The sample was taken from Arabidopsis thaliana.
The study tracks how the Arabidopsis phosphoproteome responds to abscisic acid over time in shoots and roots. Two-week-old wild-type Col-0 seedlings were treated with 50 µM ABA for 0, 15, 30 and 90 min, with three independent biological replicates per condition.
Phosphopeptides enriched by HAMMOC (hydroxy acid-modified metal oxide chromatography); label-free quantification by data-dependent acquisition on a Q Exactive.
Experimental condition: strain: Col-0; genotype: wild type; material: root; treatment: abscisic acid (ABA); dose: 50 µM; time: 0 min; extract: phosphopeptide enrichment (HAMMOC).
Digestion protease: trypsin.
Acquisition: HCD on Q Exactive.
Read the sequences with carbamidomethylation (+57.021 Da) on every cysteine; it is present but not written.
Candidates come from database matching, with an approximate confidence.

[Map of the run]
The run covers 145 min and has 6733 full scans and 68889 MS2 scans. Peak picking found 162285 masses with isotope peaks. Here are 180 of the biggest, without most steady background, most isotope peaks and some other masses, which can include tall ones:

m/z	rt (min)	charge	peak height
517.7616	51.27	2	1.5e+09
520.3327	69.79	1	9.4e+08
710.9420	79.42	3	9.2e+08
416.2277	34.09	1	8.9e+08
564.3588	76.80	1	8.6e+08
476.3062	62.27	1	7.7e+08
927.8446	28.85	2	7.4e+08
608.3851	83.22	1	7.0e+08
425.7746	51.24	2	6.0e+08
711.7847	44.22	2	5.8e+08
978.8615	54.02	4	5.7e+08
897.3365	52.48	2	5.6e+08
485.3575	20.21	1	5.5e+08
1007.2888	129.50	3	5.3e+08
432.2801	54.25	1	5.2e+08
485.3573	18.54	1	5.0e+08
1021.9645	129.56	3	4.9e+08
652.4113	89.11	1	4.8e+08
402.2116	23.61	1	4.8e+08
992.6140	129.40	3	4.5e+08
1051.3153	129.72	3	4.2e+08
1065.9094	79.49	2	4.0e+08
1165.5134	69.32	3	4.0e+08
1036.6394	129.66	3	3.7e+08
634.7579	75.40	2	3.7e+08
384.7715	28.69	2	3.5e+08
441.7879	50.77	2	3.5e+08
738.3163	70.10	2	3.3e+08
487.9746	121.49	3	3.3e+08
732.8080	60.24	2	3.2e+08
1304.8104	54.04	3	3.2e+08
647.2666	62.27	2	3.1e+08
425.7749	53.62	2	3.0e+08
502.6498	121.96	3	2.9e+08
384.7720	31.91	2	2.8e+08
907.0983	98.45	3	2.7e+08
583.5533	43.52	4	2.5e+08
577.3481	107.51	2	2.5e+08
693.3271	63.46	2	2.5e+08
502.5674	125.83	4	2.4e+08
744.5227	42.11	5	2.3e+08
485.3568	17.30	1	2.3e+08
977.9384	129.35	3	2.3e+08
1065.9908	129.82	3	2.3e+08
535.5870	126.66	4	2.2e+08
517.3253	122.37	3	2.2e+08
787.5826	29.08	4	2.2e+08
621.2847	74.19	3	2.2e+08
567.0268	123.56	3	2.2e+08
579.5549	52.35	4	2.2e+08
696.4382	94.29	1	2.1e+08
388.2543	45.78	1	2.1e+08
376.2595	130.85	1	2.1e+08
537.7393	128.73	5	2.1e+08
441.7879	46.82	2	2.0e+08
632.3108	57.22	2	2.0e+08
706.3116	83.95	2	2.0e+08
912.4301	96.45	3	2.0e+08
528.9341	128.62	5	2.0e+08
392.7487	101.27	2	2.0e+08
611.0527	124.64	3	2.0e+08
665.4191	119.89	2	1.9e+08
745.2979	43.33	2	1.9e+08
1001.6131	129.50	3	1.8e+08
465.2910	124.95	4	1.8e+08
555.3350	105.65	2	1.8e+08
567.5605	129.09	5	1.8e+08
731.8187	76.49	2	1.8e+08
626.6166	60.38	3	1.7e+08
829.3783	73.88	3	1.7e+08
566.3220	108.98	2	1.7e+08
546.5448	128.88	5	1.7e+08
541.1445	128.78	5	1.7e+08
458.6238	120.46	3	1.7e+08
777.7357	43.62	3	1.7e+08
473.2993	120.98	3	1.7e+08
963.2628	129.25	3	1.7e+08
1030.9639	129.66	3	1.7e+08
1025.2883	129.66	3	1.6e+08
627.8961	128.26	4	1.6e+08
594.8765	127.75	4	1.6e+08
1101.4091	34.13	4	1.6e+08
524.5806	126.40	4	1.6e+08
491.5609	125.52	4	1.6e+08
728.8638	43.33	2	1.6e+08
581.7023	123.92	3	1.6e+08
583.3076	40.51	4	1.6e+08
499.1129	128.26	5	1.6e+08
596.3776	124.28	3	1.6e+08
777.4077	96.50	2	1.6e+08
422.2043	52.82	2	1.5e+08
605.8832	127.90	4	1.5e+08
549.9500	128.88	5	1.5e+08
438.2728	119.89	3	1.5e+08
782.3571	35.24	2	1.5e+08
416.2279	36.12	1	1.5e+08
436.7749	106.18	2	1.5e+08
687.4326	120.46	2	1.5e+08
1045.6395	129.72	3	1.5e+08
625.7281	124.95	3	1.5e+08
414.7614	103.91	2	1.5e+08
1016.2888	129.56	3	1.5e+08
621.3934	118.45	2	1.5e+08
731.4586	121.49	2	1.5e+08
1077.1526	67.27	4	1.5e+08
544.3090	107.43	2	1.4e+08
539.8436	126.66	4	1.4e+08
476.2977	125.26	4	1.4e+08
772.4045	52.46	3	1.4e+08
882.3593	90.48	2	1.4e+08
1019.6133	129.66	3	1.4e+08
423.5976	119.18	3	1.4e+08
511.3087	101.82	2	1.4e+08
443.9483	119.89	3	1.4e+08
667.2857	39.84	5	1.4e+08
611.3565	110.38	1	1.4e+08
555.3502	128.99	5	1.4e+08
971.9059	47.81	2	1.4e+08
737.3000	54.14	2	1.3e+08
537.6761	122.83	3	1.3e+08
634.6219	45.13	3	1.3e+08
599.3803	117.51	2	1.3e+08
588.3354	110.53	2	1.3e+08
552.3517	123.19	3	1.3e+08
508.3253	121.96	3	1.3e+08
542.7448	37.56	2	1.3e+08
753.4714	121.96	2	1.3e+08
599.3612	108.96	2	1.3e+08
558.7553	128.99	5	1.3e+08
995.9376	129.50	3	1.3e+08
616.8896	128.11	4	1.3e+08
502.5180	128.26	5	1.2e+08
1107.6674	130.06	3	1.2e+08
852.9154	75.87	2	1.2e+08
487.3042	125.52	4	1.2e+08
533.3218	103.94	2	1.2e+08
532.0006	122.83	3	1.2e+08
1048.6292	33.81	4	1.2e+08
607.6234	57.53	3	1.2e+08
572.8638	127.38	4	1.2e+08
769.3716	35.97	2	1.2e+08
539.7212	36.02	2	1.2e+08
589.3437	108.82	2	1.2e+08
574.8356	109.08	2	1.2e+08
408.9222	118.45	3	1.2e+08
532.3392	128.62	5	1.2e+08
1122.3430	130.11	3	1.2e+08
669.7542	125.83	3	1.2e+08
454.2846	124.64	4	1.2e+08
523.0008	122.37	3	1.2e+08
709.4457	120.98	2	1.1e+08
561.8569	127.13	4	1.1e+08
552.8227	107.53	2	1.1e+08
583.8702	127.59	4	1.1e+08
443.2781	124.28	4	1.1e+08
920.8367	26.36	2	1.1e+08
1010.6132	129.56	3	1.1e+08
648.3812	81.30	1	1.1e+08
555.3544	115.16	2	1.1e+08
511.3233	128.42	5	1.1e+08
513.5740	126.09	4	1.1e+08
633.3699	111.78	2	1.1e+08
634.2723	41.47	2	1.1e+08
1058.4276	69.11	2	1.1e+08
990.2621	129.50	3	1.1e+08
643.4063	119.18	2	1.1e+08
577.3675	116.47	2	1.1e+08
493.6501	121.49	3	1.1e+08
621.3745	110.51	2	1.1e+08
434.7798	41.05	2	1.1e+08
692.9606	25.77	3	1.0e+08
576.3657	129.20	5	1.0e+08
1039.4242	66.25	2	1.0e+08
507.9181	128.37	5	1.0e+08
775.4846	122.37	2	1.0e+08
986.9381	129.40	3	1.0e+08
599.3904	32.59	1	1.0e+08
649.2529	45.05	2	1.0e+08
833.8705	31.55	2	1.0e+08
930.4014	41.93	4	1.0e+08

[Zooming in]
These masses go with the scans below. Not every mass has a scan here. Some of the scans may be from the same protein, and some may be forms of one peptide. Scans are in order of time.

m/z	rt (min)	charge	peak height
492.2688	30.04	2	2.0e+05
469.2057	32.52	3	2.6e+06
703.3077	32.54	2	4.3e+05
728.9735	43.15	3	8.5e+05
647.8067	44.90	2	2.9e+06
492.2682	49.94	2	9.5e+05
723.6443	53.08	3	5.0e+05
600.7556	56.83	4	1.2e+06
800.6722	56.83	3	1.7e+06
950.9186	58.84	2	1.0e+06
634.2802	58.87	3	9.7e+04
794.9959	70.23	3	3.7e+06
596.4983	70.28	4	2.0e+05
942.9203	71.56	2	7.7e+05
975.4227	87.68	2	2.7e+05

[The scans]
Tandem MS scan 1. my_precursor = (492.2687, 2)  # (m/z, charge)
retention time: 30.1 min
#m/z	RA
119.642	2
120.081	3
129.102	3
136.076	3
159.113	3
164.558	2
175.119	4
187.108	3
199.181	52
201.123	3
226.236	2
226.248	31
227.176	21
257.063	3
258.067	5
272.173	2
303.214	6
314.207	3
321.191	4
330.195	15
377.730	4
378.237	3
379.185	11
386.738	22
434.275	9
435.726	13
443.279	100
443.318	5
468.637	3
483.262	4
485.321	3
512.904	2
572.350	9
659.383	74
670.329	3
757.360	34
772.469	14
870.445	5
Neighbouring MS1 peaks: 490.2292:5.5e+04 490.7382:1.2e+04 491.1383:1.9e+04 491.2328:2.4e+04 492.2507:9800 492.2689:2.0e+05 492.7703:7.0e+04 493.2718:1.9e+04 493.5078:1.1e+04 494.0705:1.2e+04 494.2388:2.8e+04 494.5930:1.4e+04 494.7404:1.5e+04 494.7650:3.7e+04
Fragment matches: 443.279 [prec-H3PO4²⁺], 659.383 [y6-H3PO4], 199.181 [a2], 757.360 [y6], 386.738 [y7-H3PO4²⁺], 227.176 [b2], 330.195 [y6-H3PO4²⁺], 772.469 [y7-H3PO4], 435.726 [y7²⁺], 379.185 [y6²⁺], 572.350 [y5-H3PO4], 303.214 [y2], 870.445 [y7], 175.119 [y1], 483.262 [prec-H2O²⁺], 670.329 [y5], 314.207 [b3], 485.321 [y4-H3PO4], 201.123 [internal LS]
Candidate peptides:
  ILSSLS[Phospho]KR	0.70
  ILSS[Phospho]LSKR	0.25
The site of the modification is ambiguous.
From: Soluble inorganic pyrophosphatase 5 (PPA5, O82597)

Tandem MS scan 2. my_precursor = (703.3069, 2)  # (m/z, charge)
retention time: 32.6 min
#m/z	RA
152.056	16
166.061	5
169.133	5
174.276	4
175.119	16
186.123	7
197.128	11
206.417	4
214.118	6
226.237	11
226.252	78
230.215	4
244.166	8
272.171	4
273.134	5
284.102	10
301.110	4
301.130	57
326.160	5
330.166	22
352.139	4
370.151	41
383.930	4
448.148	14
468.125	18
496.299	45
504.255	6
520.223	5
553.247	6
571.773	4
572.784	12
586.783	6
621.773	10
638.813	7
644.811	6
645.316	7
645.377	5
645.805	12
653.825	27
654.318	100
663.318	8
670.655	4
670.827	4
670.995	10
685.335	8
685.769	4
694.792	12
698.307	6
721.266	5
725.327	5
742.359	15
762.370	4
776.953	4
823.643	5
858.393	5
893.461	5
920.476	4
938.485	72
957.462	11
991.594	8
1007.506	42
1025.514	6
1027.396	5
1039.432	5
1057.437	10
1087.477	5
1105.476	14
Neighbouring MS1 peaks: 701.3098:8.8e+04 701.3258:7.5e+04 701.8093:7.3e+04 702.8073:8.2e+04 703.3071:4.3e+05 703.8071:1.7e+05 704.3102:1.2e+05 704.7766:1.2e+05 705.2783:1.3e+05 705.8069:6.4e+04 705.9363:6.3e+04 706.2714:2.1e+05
Fragment matches: 654.318 [prec-H3PO4²⁺], 938.485 [y8], 301.130 [b2], 1007.506 [y9-H3PO4], 370.151 [b3-H3PO4], 468.125 [b3], 175.119 [y1], 742.359 [y6], 1105.476 [y9], 572.784 [y10-H3PO4²⁺], 694.792 [prec-NH3²⁺], 197.128 [internal PV], 621.773 [y10²⁺], 685.335 [y5], 553.247 [y9²⁺], 504.255 [y9-H3PO4²⁺], 169.133 [internal PV-CO], 273.134 [a2], 1087.477 [y9-H2O], 725.327 [y6-NH3], 721.266 [b6], 920.476 [y8-H2O]
Candidate peptides:
  YHS[Phospho]PVGPFHER	0.99
From: hypothetical protein (At1g51580, A0A178WDD2)

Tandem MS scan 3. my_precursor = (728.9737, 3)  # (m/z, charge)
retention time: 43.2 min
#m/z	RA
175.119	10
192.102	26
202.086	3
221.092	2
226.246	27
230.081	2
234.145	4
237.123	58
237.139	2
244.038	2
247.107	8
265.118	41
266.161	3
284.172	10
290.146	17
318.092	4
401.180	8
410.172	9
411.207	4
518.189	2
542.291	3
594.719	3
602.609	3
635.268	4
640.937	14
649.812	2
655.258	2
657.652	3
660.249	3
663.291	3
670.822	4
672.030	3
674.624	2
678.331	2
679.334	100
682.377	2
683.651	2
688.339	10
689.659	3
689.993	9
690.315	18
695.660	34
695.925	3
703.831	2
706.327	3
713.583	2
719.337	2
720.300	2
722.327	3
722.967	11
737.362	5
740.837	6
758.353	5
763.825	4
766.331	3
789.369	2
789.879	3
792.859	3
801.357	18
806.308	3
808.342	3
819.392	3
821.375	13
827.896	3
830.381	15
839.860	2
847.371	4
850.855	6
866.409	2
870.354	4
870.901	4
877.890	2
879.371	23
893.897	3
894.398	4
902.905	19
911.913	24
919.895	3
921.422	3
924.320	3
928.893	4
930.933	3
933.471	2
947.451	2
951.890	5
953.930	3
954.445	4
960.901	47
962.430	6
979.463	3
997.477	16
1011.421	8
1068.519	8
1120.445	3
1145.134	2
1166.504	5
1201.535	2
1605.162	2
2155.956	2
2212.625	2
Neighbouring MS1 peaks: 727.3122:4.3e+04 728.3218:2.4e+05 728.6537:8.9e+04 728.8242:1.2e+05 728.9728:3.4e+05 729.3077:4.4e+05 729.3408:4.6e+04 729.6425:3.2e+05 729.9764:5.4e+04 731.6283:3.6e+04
Fragment matches: 237.123 [a2], 960.901 [y18²⁺], 265.118 [b2], 911.913 [y18-H3PO4²⁺], 879.371 [y17²⁺], 801.357 [y7], 997.477 [y9], 830.381 [y17-H3PO4²⁺], 640.937 [y18³⁺], 722.967 [prec-H2O³⁺], 284.172 [y2], 410.172 [b3-H2O], 247.107 [b2-H2O], 401.180 [y7²⁺], 1068.519 [y10], 1011.421 [y19²⁺], 962.430 [y19-H3PO4²⁺], 850.855 [y16²⁺], 951.890 [y18-H2O²⁺], 758.353 [y15-H3PO4²⁺], 737.362 [y7-CH4SO], 847.371 [y17-CH4SO²⁺], 870.354 [y17-H2O²⁺], 763.825 [y14²⁺], 594.719 [b11²⁺], 266.161 [y2-H2O], 979.463 [y9-H2O], 221.092 [internal YG], 518.189 [internal PSAM[Oxidation]D]
Candidate peptides:
  YTYGSSS[Phospho]GPHAPVPSAM[Oxidation]DHK	0.90
  YTYGSS[Phospho]SGPHAPVPSAM[Oxidation]DHK	0.05
The site of the modification is ambiguous.
From: Protein SRC2 homolog (SRC2, O04023)

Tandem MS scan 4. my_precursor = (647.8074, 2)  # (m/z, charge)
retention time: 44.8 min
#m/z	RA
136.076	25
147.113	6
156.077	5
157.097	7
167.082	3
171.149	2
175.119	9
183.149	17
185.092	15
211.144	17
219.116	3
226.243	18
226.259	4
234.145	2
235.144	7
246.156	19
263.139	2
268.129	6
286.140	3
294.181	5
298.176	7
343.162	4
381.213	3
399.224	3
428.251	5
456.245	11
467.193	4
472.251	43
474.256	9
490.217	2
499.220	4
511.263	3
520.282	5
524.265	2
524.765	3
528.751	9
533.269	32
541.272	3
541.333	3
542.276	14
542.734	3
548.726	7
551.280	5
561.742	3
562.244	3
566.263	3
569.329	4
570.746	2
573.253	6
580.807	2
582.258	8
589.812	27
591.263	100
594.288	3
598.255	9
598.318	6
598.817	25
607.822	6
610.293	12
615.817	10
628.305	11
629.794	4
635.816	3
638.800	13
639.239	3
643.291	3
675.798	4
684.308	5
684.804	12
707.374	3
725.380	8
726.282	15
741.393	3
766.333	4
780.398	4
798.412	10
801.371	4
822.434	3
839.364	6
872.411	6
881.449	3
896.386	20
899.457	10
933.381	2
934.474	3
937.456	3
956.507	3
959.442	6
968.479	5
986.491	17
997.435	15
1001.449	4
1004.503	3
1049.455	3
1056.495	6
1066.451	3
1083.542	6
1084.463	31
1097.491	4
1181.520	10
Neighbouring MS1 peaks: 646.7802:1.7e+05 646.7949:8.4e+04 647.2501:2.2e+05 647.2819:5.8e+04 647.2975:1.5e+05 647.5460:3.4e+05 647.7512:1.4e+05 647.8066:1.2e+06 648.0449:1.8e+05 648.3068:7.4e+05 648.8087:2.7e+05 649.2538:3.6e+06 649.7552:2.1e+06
Fragment matches: 591.263 [y11²⁺], 472.251 [y4], 1084.463 [y10], 598.817 [prec-H3PO4²⁺], 896.386 [y8], 246.156 [y2], 986.491 [y10-H3PO4], 183.149 [a2], 211.144 [b2], 726.282 [y6], 185.092 [internal PS], 997.435 [y9], 542.276 [y11-H3PO4²⁺], 638.800 [prec-H2O²⁺], 628.305 [y6-H3PO4], 456.245 [b5], 798.412 [y8-H3PO4], 1181.520 [y11], 899.457 [y9-H3PO4], 175.119 [y1], 725.380 [b8-H3PO4], 582.258 [y11-H2O²⁺], 157.097 [internal PS-CO], 298.176 [b3], 268.129 [internal PST-H2O], 839.364 [y7], 1083.542 [y11-H3PO4], 428.251 [a5], 343.162 [internal PSTG], 499.220 [y9²⁺], 569.329 [b6], 1066.451 [y10-H2O], 167.082 [internal PS-H2O], 399.224 [b4], 741.393 [y7-H3PO4], 822.434 [b9-H3PO4], 381.213 [b4-H2O], 541.272 [y5-H3PO4], 541.333 [a6], 286.140 [internal PST], 542.734 [y10²⁺], 1049.455 [b10], 490.217 [y9-H2O²⁺]
Candidate peptides:
  IPSTGLSS[Phospho]PEAR	0.95
From: Transducin family protein / WD-40 repeat family protein (At3g33530, F4JCM7)

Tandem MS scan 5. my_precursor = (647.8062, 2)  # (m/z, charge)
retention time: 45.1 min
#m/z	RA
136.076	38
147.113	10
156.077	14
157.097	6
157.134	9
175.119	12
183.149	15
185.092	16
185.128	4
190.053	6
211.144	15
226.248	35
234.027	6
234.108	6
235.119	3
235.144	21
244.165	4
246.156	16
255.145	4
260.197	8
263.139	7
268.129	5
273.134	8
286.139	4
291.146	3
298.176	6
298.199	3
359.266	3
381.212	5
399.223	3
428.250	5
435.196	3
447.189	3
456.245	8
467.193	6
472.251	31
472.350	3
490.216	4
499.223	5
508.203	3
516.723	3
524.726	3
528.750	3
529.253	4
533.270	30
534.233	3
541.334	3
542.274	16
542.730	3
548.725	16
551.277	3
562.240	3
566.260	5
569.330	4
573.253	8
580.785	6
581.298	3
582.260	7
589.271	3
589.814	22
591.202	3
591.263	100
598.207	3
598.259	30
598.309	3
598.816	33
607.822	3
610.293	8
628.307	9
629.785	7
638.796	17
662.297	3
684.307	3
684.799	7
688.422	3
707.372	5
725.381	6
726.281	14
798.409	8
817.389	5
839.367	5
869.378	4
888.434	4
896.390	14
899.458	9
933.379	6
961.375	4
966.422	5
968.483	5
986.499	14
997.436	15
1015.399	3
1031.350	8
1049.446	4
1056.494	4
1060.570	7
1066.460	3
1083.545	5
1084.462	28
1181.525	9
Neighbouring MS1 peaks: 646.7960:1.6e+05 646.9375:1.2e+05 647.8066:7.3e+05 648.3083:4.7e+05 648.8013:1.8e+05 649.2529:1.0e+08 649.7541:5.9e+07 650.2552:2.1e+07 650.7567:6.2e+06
Same precursor as scan 4 and at about the same time. Recurring here: scan 4's y6, y7, y8, y9, y9²⁺, y10, y11 and y11²⁺.
Fragment matches: 591.263 [y11²⁺], 598.816 [prec-H3PO4²⁺], 472.251 [y4], 1084.462 [y10], 638.796 [prec-H2O²⁺], 542.274 [y11-H3PO4²⁺], 185.092 [internal PS], 246.156 [y2], 183.149 [a2], 211.144 [b2], 997.436 [y9], 986.499 [y10-H3PO4], 896.390 [y8], 726.281 [y6], 175.119 [y1], 899.458 [y9-H3PO4], 1181.525 [y11], 628.307 [y6-H3PO4], 456.245 [b5], 798.409 [y8-H3PO4], 582.260 [y11-H2O²⁺], 725.381 [b8-H3PO4], 298.176 [b3], 157.097 [internal PS-CO], 839.367 [y7], 268.129 [internal PST-H2O], 428.250 [a5], 1083.545 [y11-H3PO4], 499.223 [y9²⁺], 381.212 [b4-H2O], 569.330 [b6], 286.139 [internal PST], 1049.446 [b10], 490.216 [y9-H2O²⁺], 1066.460 [y10-H2O], 399.223 [b4], 541.334 [a6]
Candidate peptides:
  IPSTGLSS[Phospho]PEAR	0.70
  IPSTGLS[Phospho]SPEAR	0.30
The site of the modification is ambiguous.
From: Transducin family protein / WD-40 repeat family protein (At3g33530, F4JCM7)

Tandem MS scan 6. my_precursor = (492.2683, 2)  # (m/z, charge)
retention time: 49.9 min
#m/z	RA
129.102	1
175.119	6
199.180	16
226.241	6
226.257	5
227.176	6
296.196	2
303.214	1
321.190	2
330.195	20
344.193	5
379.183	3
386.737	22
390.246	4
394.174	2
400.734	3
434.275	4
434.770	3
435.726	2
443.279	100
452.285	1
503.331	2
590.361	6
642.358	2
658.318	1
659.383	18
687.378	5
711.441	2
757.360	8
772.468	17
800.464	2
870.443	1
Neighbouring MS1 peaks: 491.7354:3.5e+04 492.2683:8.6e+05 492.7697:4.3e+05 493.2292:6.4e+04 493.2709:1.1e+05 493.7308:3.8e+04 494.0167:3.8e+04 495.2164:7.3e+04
Fragment matches: 443.279 [prec-H3PO4²⁺], 386.737 [y7-H3PO4²⁺], 330.195 [y6-H3PO4²⁺], 659.383 [y6-H3PO4], 772.468 [y7-H3PO4], 199.180 [a2], 757.360 [y6], 227.176 [b2], 175.119 [y1], 590.361 [y5], 390.246 [y3], 379.183 [y6²⁺], 503.331 [y4], 435.726 [y7²⁺], 296.196 [b3-H3PO4], 394.174 [b3], 711.441 [b7-H3PO4], 870.443 [y7], 303.214 [y2]
Candidate peptides:
  ILS[Phospho]SLSKR	0.99
From: Soluble inorganic pyrophosphatase 5 (PPA5, O82597)

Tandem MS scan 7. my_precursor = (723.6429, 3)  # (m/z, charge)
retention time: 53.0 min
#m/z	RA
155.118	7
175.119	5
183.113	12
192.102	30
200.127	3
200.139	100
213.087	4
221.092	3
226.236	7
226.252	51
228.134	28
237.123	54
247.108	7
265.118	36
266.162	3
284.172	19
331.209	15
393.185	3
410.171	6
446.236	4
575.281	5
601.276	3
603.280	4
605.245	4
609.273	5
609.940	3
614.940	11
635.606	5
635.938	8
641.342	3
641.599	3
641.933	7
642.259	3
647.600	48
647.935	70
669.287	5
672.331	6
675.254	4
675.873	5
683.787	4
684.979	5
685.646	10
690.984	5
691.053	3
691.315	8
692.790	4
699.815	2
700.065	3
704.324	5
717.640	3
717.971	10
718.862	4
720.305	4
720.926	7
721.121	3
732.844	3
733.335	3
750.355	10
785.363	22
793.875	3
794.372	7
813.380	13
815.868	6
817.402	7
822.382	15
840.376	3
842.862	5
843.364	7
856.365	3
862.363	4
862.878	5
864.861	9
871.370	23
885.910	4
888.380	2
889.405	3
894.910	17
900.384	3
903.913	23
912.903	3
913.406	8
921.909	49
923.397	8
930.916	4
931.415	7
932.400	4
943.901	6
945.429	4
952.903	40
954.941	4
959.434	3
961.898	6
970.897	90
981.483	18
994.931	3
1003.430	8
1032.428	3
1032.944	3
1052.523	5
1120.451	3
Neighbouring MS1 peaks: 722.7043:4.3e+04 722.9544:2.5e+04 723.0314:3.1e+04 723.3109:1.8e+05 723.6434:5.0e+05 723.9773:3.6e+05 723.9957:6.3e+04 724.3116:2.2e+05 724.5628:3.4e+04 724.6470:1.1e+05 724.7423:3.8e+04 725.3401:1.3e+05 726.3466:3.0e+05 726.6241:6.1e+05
Compared with scan 3, the neutral mass is about 15.99 Da lighter. Recurring here: scan 3's b2 and y2. Shifted by that mass, divided by the ion's charge: that scan's y7 to 785.363, y7²⁺ to 393.185, y9 to 981.483, y10 to 1052.523, y16²⁺ to 842.862.
Fragment matches: 237.123 [a2], 952.903 [y18²⁺], 265.118 [b2], 903.913 [y18-H3PO4²⁺], 871.370 [y17²⁺], 785.363 [y7], 284.172 [y2], 981.483 [y9], 822.382 [y17-H3PO4²⁺], 750.355 [y15-H3PO4²⁺], 717.971 [prec-NH3³⁺], 635.938 [y18³⁺ M+1], 691.315 [prec-H3PO4³⁺ M+1], 1003.430 [y19²⁺], 247.108 [b2-H2O], 843.364 [y16²⁺ M+1], 410.171 [b3-H2O], 672.331 [y13²⁺], 943.901 [y18-H2O²⁺], 635.606 [y18³⁺], 690.984 [prec-H3PO4³⁺], 669.287 [y19³⁺], 842.862 [y16²⁺], 1052.523 [y10], 862.363 [y17-H2O²⁺], 266.162 [y2-H2O], 717.640 [prec-H2O³⁺], 393.185 [y7²⁺], 793.875 [y16-H3PO4²⁺], 601.276 [y5]
Candidate peptides:
  YTYGSS[Phospho]SGPHAPVPSAMDHK	0.50
  YTYGSSS[Phospho]GPHAPVPSAMDHK	0.40
The site of the modification is ambiguous.
From: Protein SRC2 homolog (SRC2, O04023)

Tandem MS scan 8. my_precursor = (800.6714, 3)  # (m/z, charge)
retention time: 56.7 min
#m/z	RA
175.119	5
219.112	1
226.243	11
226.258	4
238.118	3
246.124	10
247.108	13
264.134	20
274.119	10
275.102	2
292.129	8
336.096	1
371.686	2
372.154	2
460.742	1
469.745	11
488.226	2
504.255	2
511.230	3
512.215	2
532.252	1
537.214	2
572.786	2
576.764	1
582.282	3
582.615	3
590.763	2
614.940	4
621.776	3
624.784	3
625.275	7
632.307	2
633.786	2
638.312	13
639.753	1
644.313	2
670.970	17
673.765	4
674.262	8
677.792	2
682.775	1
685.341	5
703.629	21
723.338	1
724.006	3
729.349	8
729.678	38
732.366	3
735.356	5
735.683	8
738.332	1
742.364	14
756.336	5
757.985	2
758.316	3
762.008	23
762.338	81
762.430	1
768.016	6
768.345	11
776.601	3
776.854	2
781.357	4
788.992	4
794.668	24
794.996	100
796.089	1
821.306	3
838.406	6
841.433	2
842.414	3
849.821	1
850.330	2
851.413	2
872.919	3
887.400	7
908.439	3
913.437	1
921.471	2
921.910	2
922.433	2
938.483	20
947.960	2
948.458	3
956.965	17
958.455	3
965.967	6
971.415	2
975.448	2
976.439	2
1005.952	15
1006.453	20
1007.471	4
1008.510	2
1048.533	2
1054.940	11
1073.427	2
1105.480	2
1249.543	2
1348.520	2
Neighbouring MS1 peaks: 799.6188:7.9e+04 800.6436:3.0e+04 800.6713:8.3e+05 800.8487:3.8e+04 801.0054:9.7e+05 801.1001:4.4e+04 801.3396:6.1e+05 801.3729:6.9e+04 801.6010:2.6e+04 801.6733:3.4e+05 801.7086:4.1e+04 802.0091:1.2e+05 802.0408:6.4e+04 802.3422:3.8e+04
Compared with scan 2, this peptide measures about 994.39 Da heavier. Shared peaks include scan 2's y1, y5, y6, y8, y9 and y10²⁺.
Fragment matches: 794.996 [prec-NH3³⁺], 794.668 [prec-H2O³⁺], 703.629 [y17³⁺], 1006.453 [y17-H3PO4²⁺ M+1], 938.483 [y8], 264.134 [a2], 1005.952 [y17-H3PO4²⁺], 742.364 [y6], 469.745 [y8²⁺], 1054.940 [y17²⁺], 768.345 [prec-H3PO4³⁺ M+1], 274.119 [b2-H2O], 292.129 [b2], 887.400 [y14²⁺], 838.406 [y14-H3PO4²⁺], 768.016 [prec-H3PO4³⁺], 175.119 [y1], 685.341 [y5], 781.357 [y12²⁺], 732.366 [y12-H3PO4²⁺], 758.316 [y18³⁺ M+1], 821.306 [b13-NH3²⁺], 621.776 [y10²⁺], 511.230 [internal PFHE], 921.910 [y15-H3PO4²⁺], 372.154 [b3-NH3], 572.786 [y10-H3PO4²⁺], 1105.480 [y9], 841.433 [y7], 504.255 [y9-H3PO4²⁺], 757.985 [y18³⁺], 850.330 [b14-NH3²⁺ M+1], 371.686 [y6²⁺], 275.102 [b2-NH3], 460.742 [y8-H2O²⁺], 682.775 [b11-H3PO4²⁺], 336.096 [internal PAS[Phospho]], 639.753 [b10-NH3²⁺], 532.252 [internal PDRY], 849.821 [b14-NH3²⁺]
Candidate peptides:
  QYPAS[Phospho]PDRYHS[Phospho]PVGPFHER	0.99
From: hypothetical protein (At1g51580, A0A178WDD2)

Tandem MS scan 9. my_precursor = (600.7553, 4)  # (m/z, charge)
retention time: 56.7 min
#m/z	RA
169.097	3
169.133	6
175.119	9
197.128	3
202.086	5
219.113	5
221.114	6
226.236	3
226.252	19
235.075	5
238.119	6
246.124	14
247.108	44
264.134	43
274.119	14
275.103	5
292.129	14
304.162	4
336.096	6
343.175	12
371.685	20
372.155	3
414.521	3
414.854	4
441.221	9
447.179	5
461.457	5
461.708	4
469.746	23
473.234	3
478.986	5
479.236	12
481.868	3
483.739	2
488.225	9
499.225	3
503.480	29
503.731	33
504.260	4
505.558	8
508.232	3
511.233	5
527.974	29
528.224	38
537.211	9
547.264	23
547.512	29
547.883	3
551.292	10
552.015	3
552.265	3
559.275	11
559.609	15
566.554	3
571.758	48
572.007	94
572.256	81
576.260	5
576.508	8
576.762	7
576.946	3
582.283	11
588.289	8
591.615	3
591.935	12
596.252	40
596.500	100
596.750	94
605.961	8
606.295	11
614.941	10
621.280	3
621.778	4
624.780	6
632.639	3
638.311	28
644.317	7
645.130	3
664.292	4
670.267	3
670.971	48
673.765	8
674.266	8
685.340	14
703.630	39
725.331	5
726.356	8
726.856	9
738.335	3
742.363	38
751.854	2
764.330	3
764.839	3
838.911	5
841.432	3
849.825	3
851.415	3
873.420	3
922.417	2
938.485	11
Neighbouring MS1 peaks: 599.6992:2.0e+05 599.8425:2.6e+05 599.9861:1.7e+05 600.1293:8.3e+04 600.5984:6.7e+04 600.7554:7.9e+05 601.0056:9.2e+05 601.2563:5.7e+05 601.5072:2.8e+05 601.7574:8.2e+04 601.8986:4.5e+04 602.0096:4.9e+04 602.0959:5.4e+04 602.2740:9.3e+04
Same neutral mass as scan 8, in a different charge state and at about the same time. Recurring here: scan 8's y5, y6, y6²⁺, y7, y8, y8²⁺, y10²⁺ and y17³⁺.
Fragment matches: 596.500 [prec-NH3⁴⁺], 596.750 [prec-NH3⁴⁺ M+1], 572.256 [internal DRYH], 264.134 [a2], 596.252 [prec-H2O⁴⁺], 703.630 [y17³⁺], 528.224 [y17⁴⁺ M+1], 742.363 [y6], 527.974 [y17⁴⁺], 469.746 [y8²⁺], 371.685 [y6²⁺], 685.340 [y5], 292.129 [b2], 274.119 [b2-H2O], 591.935 [y14³⁺], 343.175 [y5²⁺], 938.485 [y8], 175.119 [y1], 441.221 [y3], 588.289 [y4], 576.508 [prec-H3PO4⁴⁺ M+1], 576.762 [prec-H3PO4⁴⁺ M+2], 336.096 [internal PAS[Phospho]], 221.114 [y3²⁺], 511.233 [internal PFHE], 275.103 [b2-NH3], 725.331 [y6-NH3], 576.260 [prec-H3PO4⁴⁺], 414.854 [y10³⁺], 304.162 [y2], 504.260 [y9-H3PO4²⁺], 621.778 [y10²⁺], 372.155 [b3-NH3], 849.825 [b14-NH3²⁺], 841.432 [y7]
Candidate peptides:
  QYPAS[Phospho]PDRYHS[Phospho]PVGPFHER	0.95
From: hypothetical protein (At1g51580, A0A178WDD2)

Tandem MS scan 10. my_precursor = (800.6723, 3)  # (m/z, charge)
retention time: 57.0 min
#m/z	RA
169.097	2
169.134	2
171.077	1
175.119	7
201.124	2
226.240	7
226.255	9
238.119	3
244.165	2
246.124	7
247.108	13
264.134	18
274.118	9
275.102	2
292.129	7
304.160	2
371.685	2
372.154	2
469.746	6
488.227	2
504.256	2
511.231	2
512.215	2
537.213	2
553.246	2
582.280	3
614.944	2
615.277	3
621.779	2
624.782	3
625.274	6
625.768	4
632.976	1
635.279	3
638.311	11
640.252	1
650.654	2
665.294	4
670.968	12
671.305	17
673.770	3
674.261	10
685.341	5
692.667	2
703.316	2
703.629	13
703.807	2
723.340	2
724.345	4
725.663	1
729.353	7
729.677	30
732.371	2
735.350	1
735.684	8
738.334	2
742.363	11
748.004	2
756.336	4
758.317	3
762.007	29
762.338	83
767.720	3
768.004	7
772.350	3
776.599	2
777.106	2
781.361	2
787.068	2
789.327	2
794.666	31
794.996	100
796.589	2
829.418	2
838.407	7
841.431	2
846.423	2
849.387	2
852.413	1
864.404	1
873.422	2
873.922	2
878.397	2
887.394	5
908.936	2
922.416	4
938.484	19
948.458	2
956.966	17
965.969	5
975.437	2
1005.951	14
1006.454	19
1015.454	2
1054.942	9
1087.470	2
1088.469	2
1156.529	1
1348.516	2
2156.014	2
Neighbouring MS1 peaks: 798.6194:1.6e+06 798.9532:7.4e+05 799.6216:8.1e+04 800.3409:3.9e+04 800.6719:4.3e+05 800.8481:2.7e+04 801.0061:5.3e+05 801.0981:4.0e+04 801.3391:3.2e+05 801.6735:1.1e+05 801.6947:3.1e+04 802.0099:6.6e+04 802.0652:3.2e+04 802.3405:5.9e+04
Same precursor as scan 8 and at about the same time. The peaks in common include that scan's y7, y8, y8²⁺, y10²⁺, y12²⁺, y14²⁺, y17²⁺ and y17³⁺.
Fragment matches: 794.996 [prec-NH3³⁺], 794.666 [prec-H2O³⁺], 1006.454 [y17-H3PO4²⁺ M+1], 938.484 [y8], 264.134 [a2], 1005.951 [y17-H3PO4²⁺], 703.629 [y17³⁺], 742.363 [y6], 1054.942 [y17²⁺], 274.118 [b2-H2O], 175.119 [y1], 292.129 [b2], 838.407 [y14-H3PO4²⁺], 469.746 [y8²⁺], 685.341 [y5], 887.394 [y14²⁺], 772.350 [y12-H2O²⁺], 781.361 [y12²⁺], 732.371 [y12-H3PO4²⁺], 878.397 [y14-H2O²⁺], 621.779 [y10²⁺], 1088.469 [y9-H2O M+1], 169.097 [internal PA], 841.431 [y7], 371.685 [y6²⁺], 1087.470 [y9-H2O], 504.256 [y9-H3PO4²⁺], 304.160 [y2], 372.154 [b3-NH3], 553.246 [y9²⁺], 511.231 [internal PFHE], 275.102 [b2-NH3]
Candidate peptides:
  QYPAS[Phospho]PDRYHS[Phospho]PVGPFHER	0.99
From: hypothetical protein (At1g51580, A0A178WDD2)

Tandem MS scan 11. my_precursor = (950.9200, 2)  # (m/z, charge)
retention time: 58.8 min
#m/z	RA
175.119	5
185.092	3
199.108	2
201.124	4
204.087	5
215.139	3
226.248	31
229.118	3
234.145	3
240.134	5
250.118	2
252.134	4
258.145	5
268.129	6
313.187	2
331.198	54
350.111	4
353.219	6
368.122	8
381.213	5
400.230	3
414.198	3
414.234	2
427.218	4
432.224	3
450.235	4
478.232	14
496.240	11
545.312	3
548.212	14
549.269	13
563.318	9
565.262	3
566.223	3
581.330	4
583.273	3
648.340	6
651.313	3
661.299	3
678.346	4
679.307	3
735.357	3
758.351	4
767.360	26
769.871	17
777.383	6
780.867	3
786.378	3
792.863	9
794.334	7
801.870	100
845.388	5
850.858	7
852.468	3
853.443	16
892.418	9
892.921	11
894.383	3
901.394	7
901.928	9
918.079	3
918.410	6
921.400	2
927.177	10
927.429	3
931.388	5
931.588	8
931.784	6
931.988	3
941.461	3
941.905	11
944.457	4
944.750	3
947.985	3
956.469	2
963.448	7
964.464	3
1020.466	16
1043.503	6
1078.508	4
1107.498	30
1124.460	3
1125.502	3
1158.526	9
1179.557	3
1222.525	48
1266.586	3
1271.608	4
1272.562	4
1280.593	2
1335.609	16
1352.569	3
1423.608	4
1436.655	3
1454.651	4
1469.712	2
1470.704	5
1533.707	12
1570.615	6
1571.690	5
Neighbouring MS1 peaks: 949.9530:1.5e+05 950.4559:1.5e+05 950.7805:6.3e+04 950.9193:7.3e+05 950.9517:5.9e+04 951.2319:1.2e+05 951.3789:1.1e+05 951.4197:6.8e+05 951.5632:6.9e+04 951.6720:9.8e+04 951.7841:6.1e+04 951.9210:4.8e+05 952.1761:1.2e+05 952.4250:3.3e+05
Fragment matches: 801.870 [y16-H3PO4²⁺], 331.198 [y3], 1222.525 [y12], 1107.498 [y11], 767.360 [y15²⁺], 1020.466 [y10], 1335.609 [y13], 478.232 [y4], 548.212 [b5-H2O], 549.269 [y5], 1533.707 [y15], 941.905 [prec-H2O²⁺], 901.928 [prec-H3PO4²⁺], 1158.526 [y12-CH4SO], 892.418 [y8], 368.122 [b3], 794.334 [b7], 850.858 [y16²⁺], 963.448 [y9], 648.340 [y6], 777.383 [y7], 1043.503 [y11-CH4SO], 845.388 [y17-H3PO4²⁺], 350.111 [b3-H2O], 427.218 [internal PTLD], 581.330 [b6-H3PO4], 1271.608 [y13-CH4SO], 201.124 [b2], 758.351 [y15-H2O²⁺], 1423.608 [b14], 894.383 [y17²⁺], 651.313 [a6], 1124.460 [b11], 566.223 [b5], 1436.655 [y14], 185.092 [internal PS], 661.299 [b6-H2O], 234.145 [y2], 229.118 [internal LD], 1352.569 [b13], 215.139 [internal TL], 735.357 [y15-CH4SO²⁺], 679.307 [b6], 956.469 [y10-CH4SO], 313.187 [y3-H2O], 1469.712 [y15-CH4SO], 414.234 [y4-CH4SO], 199.108 [internal PT]
Candidate peptides:
  ISS[Phospho]PTLDSGADEVAM[Oxidation]PSK	0.99
From: Transducin family protein / WD-40 repeat family protein (At3g33530, F4JCM7)

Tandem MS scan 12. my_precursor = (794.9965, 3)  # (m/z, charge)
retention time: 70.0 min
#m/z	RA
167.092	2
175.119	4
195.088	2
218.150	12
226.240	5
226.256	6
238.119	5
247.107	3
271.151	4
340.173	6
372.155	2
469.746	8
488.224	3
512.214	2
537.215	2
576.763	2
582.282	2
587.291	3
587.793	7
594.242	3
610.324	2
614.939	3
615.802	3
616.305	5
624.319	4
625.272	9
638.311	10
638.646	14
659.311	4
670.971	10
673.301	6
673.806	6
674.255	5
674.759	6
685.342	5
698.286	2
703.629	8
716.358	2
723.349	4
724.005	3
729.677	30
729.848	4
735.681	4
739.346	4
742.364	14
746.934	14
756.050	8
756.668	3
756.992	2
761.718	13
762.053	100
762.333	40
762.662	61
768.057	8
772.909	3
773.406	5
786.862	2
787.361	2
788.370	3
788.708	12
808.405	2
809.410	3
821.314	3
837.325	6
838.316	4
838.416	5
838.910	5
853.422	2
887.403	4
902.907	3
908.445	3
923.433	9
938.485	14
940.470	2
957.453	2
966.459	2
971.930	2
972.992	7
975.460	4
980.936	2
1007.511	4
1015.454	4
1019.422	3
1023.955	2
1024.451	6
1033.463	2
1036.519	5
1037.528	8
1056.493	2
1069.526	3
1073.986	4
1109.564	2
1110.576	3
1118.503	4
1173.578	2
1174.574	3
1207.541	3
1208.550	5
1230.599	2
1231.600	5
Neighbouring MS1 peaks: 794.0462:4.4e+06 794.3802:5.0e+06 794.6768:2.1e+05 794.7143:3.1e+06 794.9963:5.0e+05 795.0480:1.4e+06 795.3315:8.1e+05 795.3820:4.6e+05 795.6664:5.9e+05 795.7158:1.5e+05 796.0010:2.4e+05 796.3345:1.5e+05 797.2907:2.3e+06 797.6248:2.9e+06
Compared with scan 9, the neutral mass is about 17.02 Da lighter. Recurring here: scan 9's y1, y5, y6, y8, y8²⁺ and y17³⁺.
Fragment matches: 762.662 [prec-H3PO4³⁺ M+1], 762.333 [prec-H3PO4³⁺], 742.364 [y6], 938.485 [y8], 469.746 [y8²⁺], 703.629 [y17³⁺], 838.910 [y14-H3PO4²⁺ M+1], 685.342 [y5], 838.416 [y14-H3PO4²⁺], 887.403 [y14²⁺], 175.119 [y1], 1007.511 [y9-H3PO4], 821.314 [b13²⁺], 247.107 [a2], 512.214 [b5-H3PO4], 372.155 [b3]
Candidate peptides:
  [Gln->pyro-Glu]-QYPAS[Phospho]PDRYHS[Phospho]PVGPFHER	0.90
From: hypothetical protein (At1g51580, A0A178WDD2)

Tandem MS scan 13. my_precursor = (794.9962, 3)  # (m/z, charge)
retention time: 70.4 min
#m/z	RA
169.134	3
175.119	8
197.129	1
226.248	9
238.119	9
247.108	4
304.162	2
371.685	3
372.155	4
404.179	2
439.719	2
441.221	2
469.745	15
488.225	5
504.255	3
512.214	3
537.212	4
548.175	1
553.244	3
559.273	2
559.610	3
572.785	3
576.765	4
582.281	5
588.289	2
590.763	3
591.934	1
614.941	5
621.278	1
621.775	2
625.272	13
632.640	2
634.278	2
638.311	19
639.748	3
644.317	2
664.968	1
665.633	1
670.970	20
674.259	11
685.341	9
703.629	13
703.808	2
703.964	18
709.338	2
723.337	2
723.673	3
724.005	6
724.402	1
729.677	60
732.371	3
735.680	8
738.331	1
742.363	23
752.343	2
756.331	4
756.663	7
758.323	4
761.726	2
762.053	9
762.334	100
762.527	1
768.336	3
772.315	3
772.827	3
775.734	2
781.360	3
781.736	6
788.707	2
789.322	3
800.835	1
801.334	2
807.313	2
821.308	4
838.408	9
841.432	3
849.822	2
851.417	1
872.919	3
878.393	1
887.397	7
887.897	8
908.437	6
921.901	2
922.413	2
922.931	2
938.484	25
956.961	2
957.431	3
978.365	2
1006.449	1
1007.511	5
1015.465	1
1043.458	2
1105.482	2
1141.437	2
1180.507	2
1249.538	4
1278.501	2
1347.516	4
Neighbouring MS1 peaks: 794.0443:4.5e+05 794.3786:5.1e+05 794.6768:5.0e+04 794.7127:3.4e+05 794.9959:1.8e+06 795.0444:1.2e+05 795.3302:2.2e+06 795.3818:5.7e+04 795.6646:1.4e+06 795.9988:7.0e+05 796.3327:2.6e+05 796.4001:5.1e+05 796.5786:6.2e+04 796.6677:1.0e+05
Same precursor as scan 12 and at about the same time. The peaks in common include that scan's b13²⁺, y1, y5, y6, y8, y8²⁺, y14²⁺ and y17³⁺.
Fragment matches: 762.334 [prec-H3PO4³⁺], 938.484 [y8], 742.363 [y6], 703.964 [y17³⁺ M+1], 469.745 [y8²⁺], 703.629 [y17³⁺], 674.259 [b11-H3PO4²⁺], 685.341 [y5], 838.408 [y14-H3PO4²⁺], 887.897 [y14²⁺ M+1], 175.119 [y1], 887.397 [y14²⁺], 1007.511 [y9-H3PO4], 1347.516 [b11-H3PO4], 372.155 [b3], 247.108 [a2], 821.308 [b13²⁺], 781.360 [y12²⁺], 504.255 [y9-H3PO4²⁺], 841.432 [y7], 957.431 [y16-H3PO4²⁺], 371.685 [y6²⁺], 169.134 [internal PV-CO], 512.214 [b5-H3PO4], 590.763 [b10-H3PO4²⁺], 553.244 [y9²⁺], 732.371 [y12-H3PO4²⁺], 639.748 [b10²⁺], 789.322 [prec-NH3³⁺], 572.785 [y10-H3PO4²⁺], 772.315 [b13-H3PO4²⁺], 1180.507 [b10-H3PO4], 1043.458 [b9-H3PO4], 1141.437 [b9], 1105.482 [y9], 621.775 [y10²⁺], 921.901 [y15-H3PO4²⁺], 588.289 [y4], 978.365 [b8], 304.162 [y2], 1278.501 [b10], 801.334 [b14-H3PO4²⁺ M+1], 441.221 [y3], 849.822 [b14²⁺], 548.175 [internal PAS[Phospho]PD], 197.129 [internal PV], 800.835 [b14-H3PO4²⁺], 878.393 [y14-H2O²⁺]
Candidate peptides:
  [Gln->pyro-Glu]-QYPAS[Phospho]PDRYHS[Phospho]PVGPFHER	0.99
From: hypothetical protein (At1g51580, A0A178WDD2)

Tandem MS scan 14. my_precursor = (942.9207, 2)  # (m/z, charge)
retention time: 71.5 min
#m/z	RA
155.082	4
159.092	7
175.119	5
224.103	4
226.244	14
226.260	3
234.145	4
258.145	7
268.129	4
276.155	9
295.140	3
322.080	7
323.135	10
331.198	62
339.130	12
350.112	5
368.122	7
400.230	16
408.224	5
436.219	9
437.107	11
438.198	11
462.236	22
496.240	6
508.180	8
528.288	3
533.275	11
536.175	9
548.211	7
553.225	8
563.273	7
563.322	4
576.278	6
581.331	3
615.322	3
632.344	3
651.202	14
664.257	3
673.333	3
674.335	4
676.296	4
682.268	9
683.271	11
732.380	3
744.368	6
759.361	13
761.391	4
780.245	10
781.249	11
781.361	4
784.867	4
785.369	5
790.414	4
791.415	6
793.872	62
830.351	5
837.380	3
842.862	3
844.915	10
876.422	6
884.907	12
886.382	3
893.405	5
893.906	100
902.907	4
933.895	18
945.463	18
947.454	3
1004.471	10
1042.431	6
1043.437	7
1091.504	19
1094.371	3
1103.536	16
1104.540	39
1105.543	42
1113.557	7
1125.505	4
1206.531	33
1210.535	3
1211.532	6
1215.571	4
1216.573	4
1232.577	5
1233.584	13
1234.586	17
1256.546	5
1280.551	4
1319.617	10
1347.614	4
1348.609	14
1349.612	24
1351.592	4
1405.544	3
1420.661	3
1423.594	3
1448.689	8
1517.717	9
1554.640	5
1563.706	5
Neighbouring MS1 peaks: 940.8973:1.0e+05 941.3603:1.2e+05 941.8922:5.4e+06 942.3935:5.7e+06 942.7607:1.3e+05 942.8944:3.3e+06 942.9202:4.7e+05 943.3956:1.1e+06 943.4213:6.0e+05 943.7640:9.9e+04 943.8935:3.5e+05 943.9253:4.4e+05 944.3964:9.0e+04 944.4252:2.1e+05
Relative to scan 11, the neutral mass is about 16.00 Da lighter. The peaks in common include scan 11's b3, b14, y2 and y3. Moved by the same mass: that scan's y4 to 462.236, y5 to 533.275, y6 to 632.344, y7 to 761.391, y9 to 947.454.
Fragment matches: 331.198 [y3], 793.872 [y16-H3PO4²⁺], 1206.531 [y12], 462.236 [y4], 1091.504 [y11], 759.361 [y15²⁺], 533.275 [y5], 1004.471 [y10], 1319.617 [y13], 1517.717 [y15], 548.211 [b5-H2O], 368.122 [b3], 1554.640 [b15], 350.112 [b3-H2O], 234.145 [y2], 761.391 [y7], 1423.594 [b14], 632.344 [y6], 886.382 [y17²⁺], 842.862 [y16²⁺], 581.331 [b6-H3PO4], 947.454 [y9], 615.322 [y6-NH3], 1420.661 [y14]
Candidate peptides:
  ISS[Phospho]PTLDSGADEVAMPSK	0.99
From: Transducin family protein / WD-40 repeat family protein (At3g33530, F4JCM7)

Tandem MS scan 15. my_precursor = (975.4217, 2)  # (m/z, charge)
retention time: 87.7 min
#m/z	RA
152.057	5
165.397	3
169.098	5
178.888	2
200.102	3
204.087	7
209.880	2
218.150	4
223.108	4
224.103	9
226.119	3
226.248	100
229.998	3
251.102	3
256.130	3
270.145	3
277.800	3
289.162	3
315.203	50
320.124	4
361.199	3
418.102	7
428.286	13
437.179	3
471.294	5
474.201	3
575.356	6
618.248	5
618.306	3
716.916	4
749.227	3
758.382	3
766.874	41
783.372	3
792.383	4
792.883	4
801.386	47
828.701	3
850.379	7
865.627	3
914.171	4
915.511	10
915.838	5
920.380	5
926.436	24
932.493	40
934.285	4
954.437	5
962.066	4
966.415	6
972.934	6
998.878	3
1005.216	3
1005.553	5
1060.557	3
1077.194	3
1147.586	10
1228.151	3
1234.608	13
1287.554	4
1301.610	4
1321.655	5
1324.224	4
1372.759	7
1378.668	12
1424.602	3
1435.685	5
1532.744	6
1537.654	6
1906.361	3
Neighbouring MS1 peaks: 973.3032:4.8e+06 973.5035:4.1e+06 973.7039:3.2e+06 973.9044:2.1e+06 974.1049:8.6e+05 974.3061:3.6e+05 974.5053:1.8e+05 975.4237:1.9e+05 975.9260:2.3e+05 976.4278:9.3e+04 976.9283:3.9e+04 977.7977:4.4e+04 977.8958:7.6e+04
Fragment matches: 315.203 [y3], 801.386 [y16-H3PO4²⁺], 766.874 [y15²⁺], 932.493 [y8], 926.436 [prec-H3PO4²⁺], 428.286 [y4], 1234.608 [y11], 1378.668 [y13], 1147.586 [y10], 418.102 [b3], 850.379 [y16²⁺], 1532.744 [y15], 1537.654 [b15-H3PO4], 966.415 [prec-H2O²⁺], 575.356 [y5], 169.098 [internal PA], 618.248 [b7-H3PO4], 1321.655 [y12], 1435.685 [y14], 920.380 [b10-H3PO4], 223.108 [a2], 320.124 [b3-H3PO4], 218.150 [y2], 1060.557 [y9], 474.201 [b5-H3PO4], 226.119 [internal QP], 251.102 [b2]
Candidate peptides:
  SYS[Phospho]PGGSSSQPMEFLPAK	0.99
From: Heat stress transcription factor B-2a (HSFB2A, Q9SCW4)

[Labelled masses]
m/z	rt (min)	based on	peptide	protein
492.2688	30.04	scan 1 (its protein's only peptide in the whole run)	ILSSLS[Phospho]KR (site uncertain)	PPA5 (rests on one peptide)
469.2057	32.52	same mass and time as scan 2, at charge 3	YHS[Phospho]PVGPFHER	hypothetical protein (A0A178WDD2)
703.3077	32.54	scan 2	YHS[Phospho]PVGPFHER	hypothetical protein (A0A178WDD2)
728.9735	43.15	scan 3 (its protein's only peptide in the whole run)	YTYGSSS[Phospho]GPHAPVPSAM[Oxidation]DHK (site uncertain)	SRC2 (rests on one peptide)
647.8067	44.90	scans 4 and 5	IPSTGLSS[Phospho]PEAR	Transducin family protein / WD-40 repeat family protein (F4JCM7)
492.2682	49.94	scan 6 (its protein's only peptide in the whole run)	ILS[Phospho]SLSKR	PPA5 (rests on one peptide)
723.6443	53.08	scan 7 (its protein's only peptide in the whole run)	YTYGSS[Phospho]SGPHAPVPSAMDHK (site uncertain)	SRC2 (rests on one peptide)
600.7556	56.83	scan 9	QYPAS[Phospho]PDRYHS[Phospho]PVGPFHER	hypothetical protein (A0A178WDD2)
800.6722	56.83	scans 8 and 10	QYPAS[Phospho]PDRYHS[Phospho]PVGPFHER	hypothetical protein (A0A178WDD2)
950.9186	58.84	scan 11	ISS[Phospho]PTLDSGADEVAM[Oxidation]PSK	Transducin family protein / WD-40 repeat family protein (F4JCM7)
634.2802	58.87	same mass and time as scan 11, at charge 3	ISS[Phospho]PTLDSGADEVAM[Oxidation]PSK	Transducin family protein / WD-40 repeat family protein (F4JCM7)
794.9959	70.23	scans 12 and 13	[Gln->pyro-Glu]-QYPAS[Phospho]PDRYHS[Phospho]PVGPFHER	hypothetical protein (A0A178WDD2)
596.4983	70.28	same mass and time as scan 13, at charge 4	[Gln->pyro-Glu]-QYPAS[Phospho]PDRYHS[Phospho]PVGPFHER	hypothetical protein (A0A178WDD2)
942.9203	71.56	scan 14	ISS[Phospho]PTLDSGADEVAMPSK	Transducin family protein / WD-40 repeat family protein (F4JCM7)
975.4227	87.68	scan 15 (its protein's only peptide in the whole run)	SYS[Phospho]PGGSSSQPMEFLPAK	HSFB2A (rests on one peptide)

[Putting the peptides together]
- Scans 2, 8, 9, 10, 12 and 13: 2 peptides of hypothetical protein (At1g51580, A0A178WDD2). These scans cover residues 468-486 of its 621 residues.
- Scans 4, 5, 11 and 14: 2 peptides of Transducin family protein / WD-40 repeat family protein (At3g33530, F4JCM7). These scans cover residues 1077-1106 of its 1376 residues.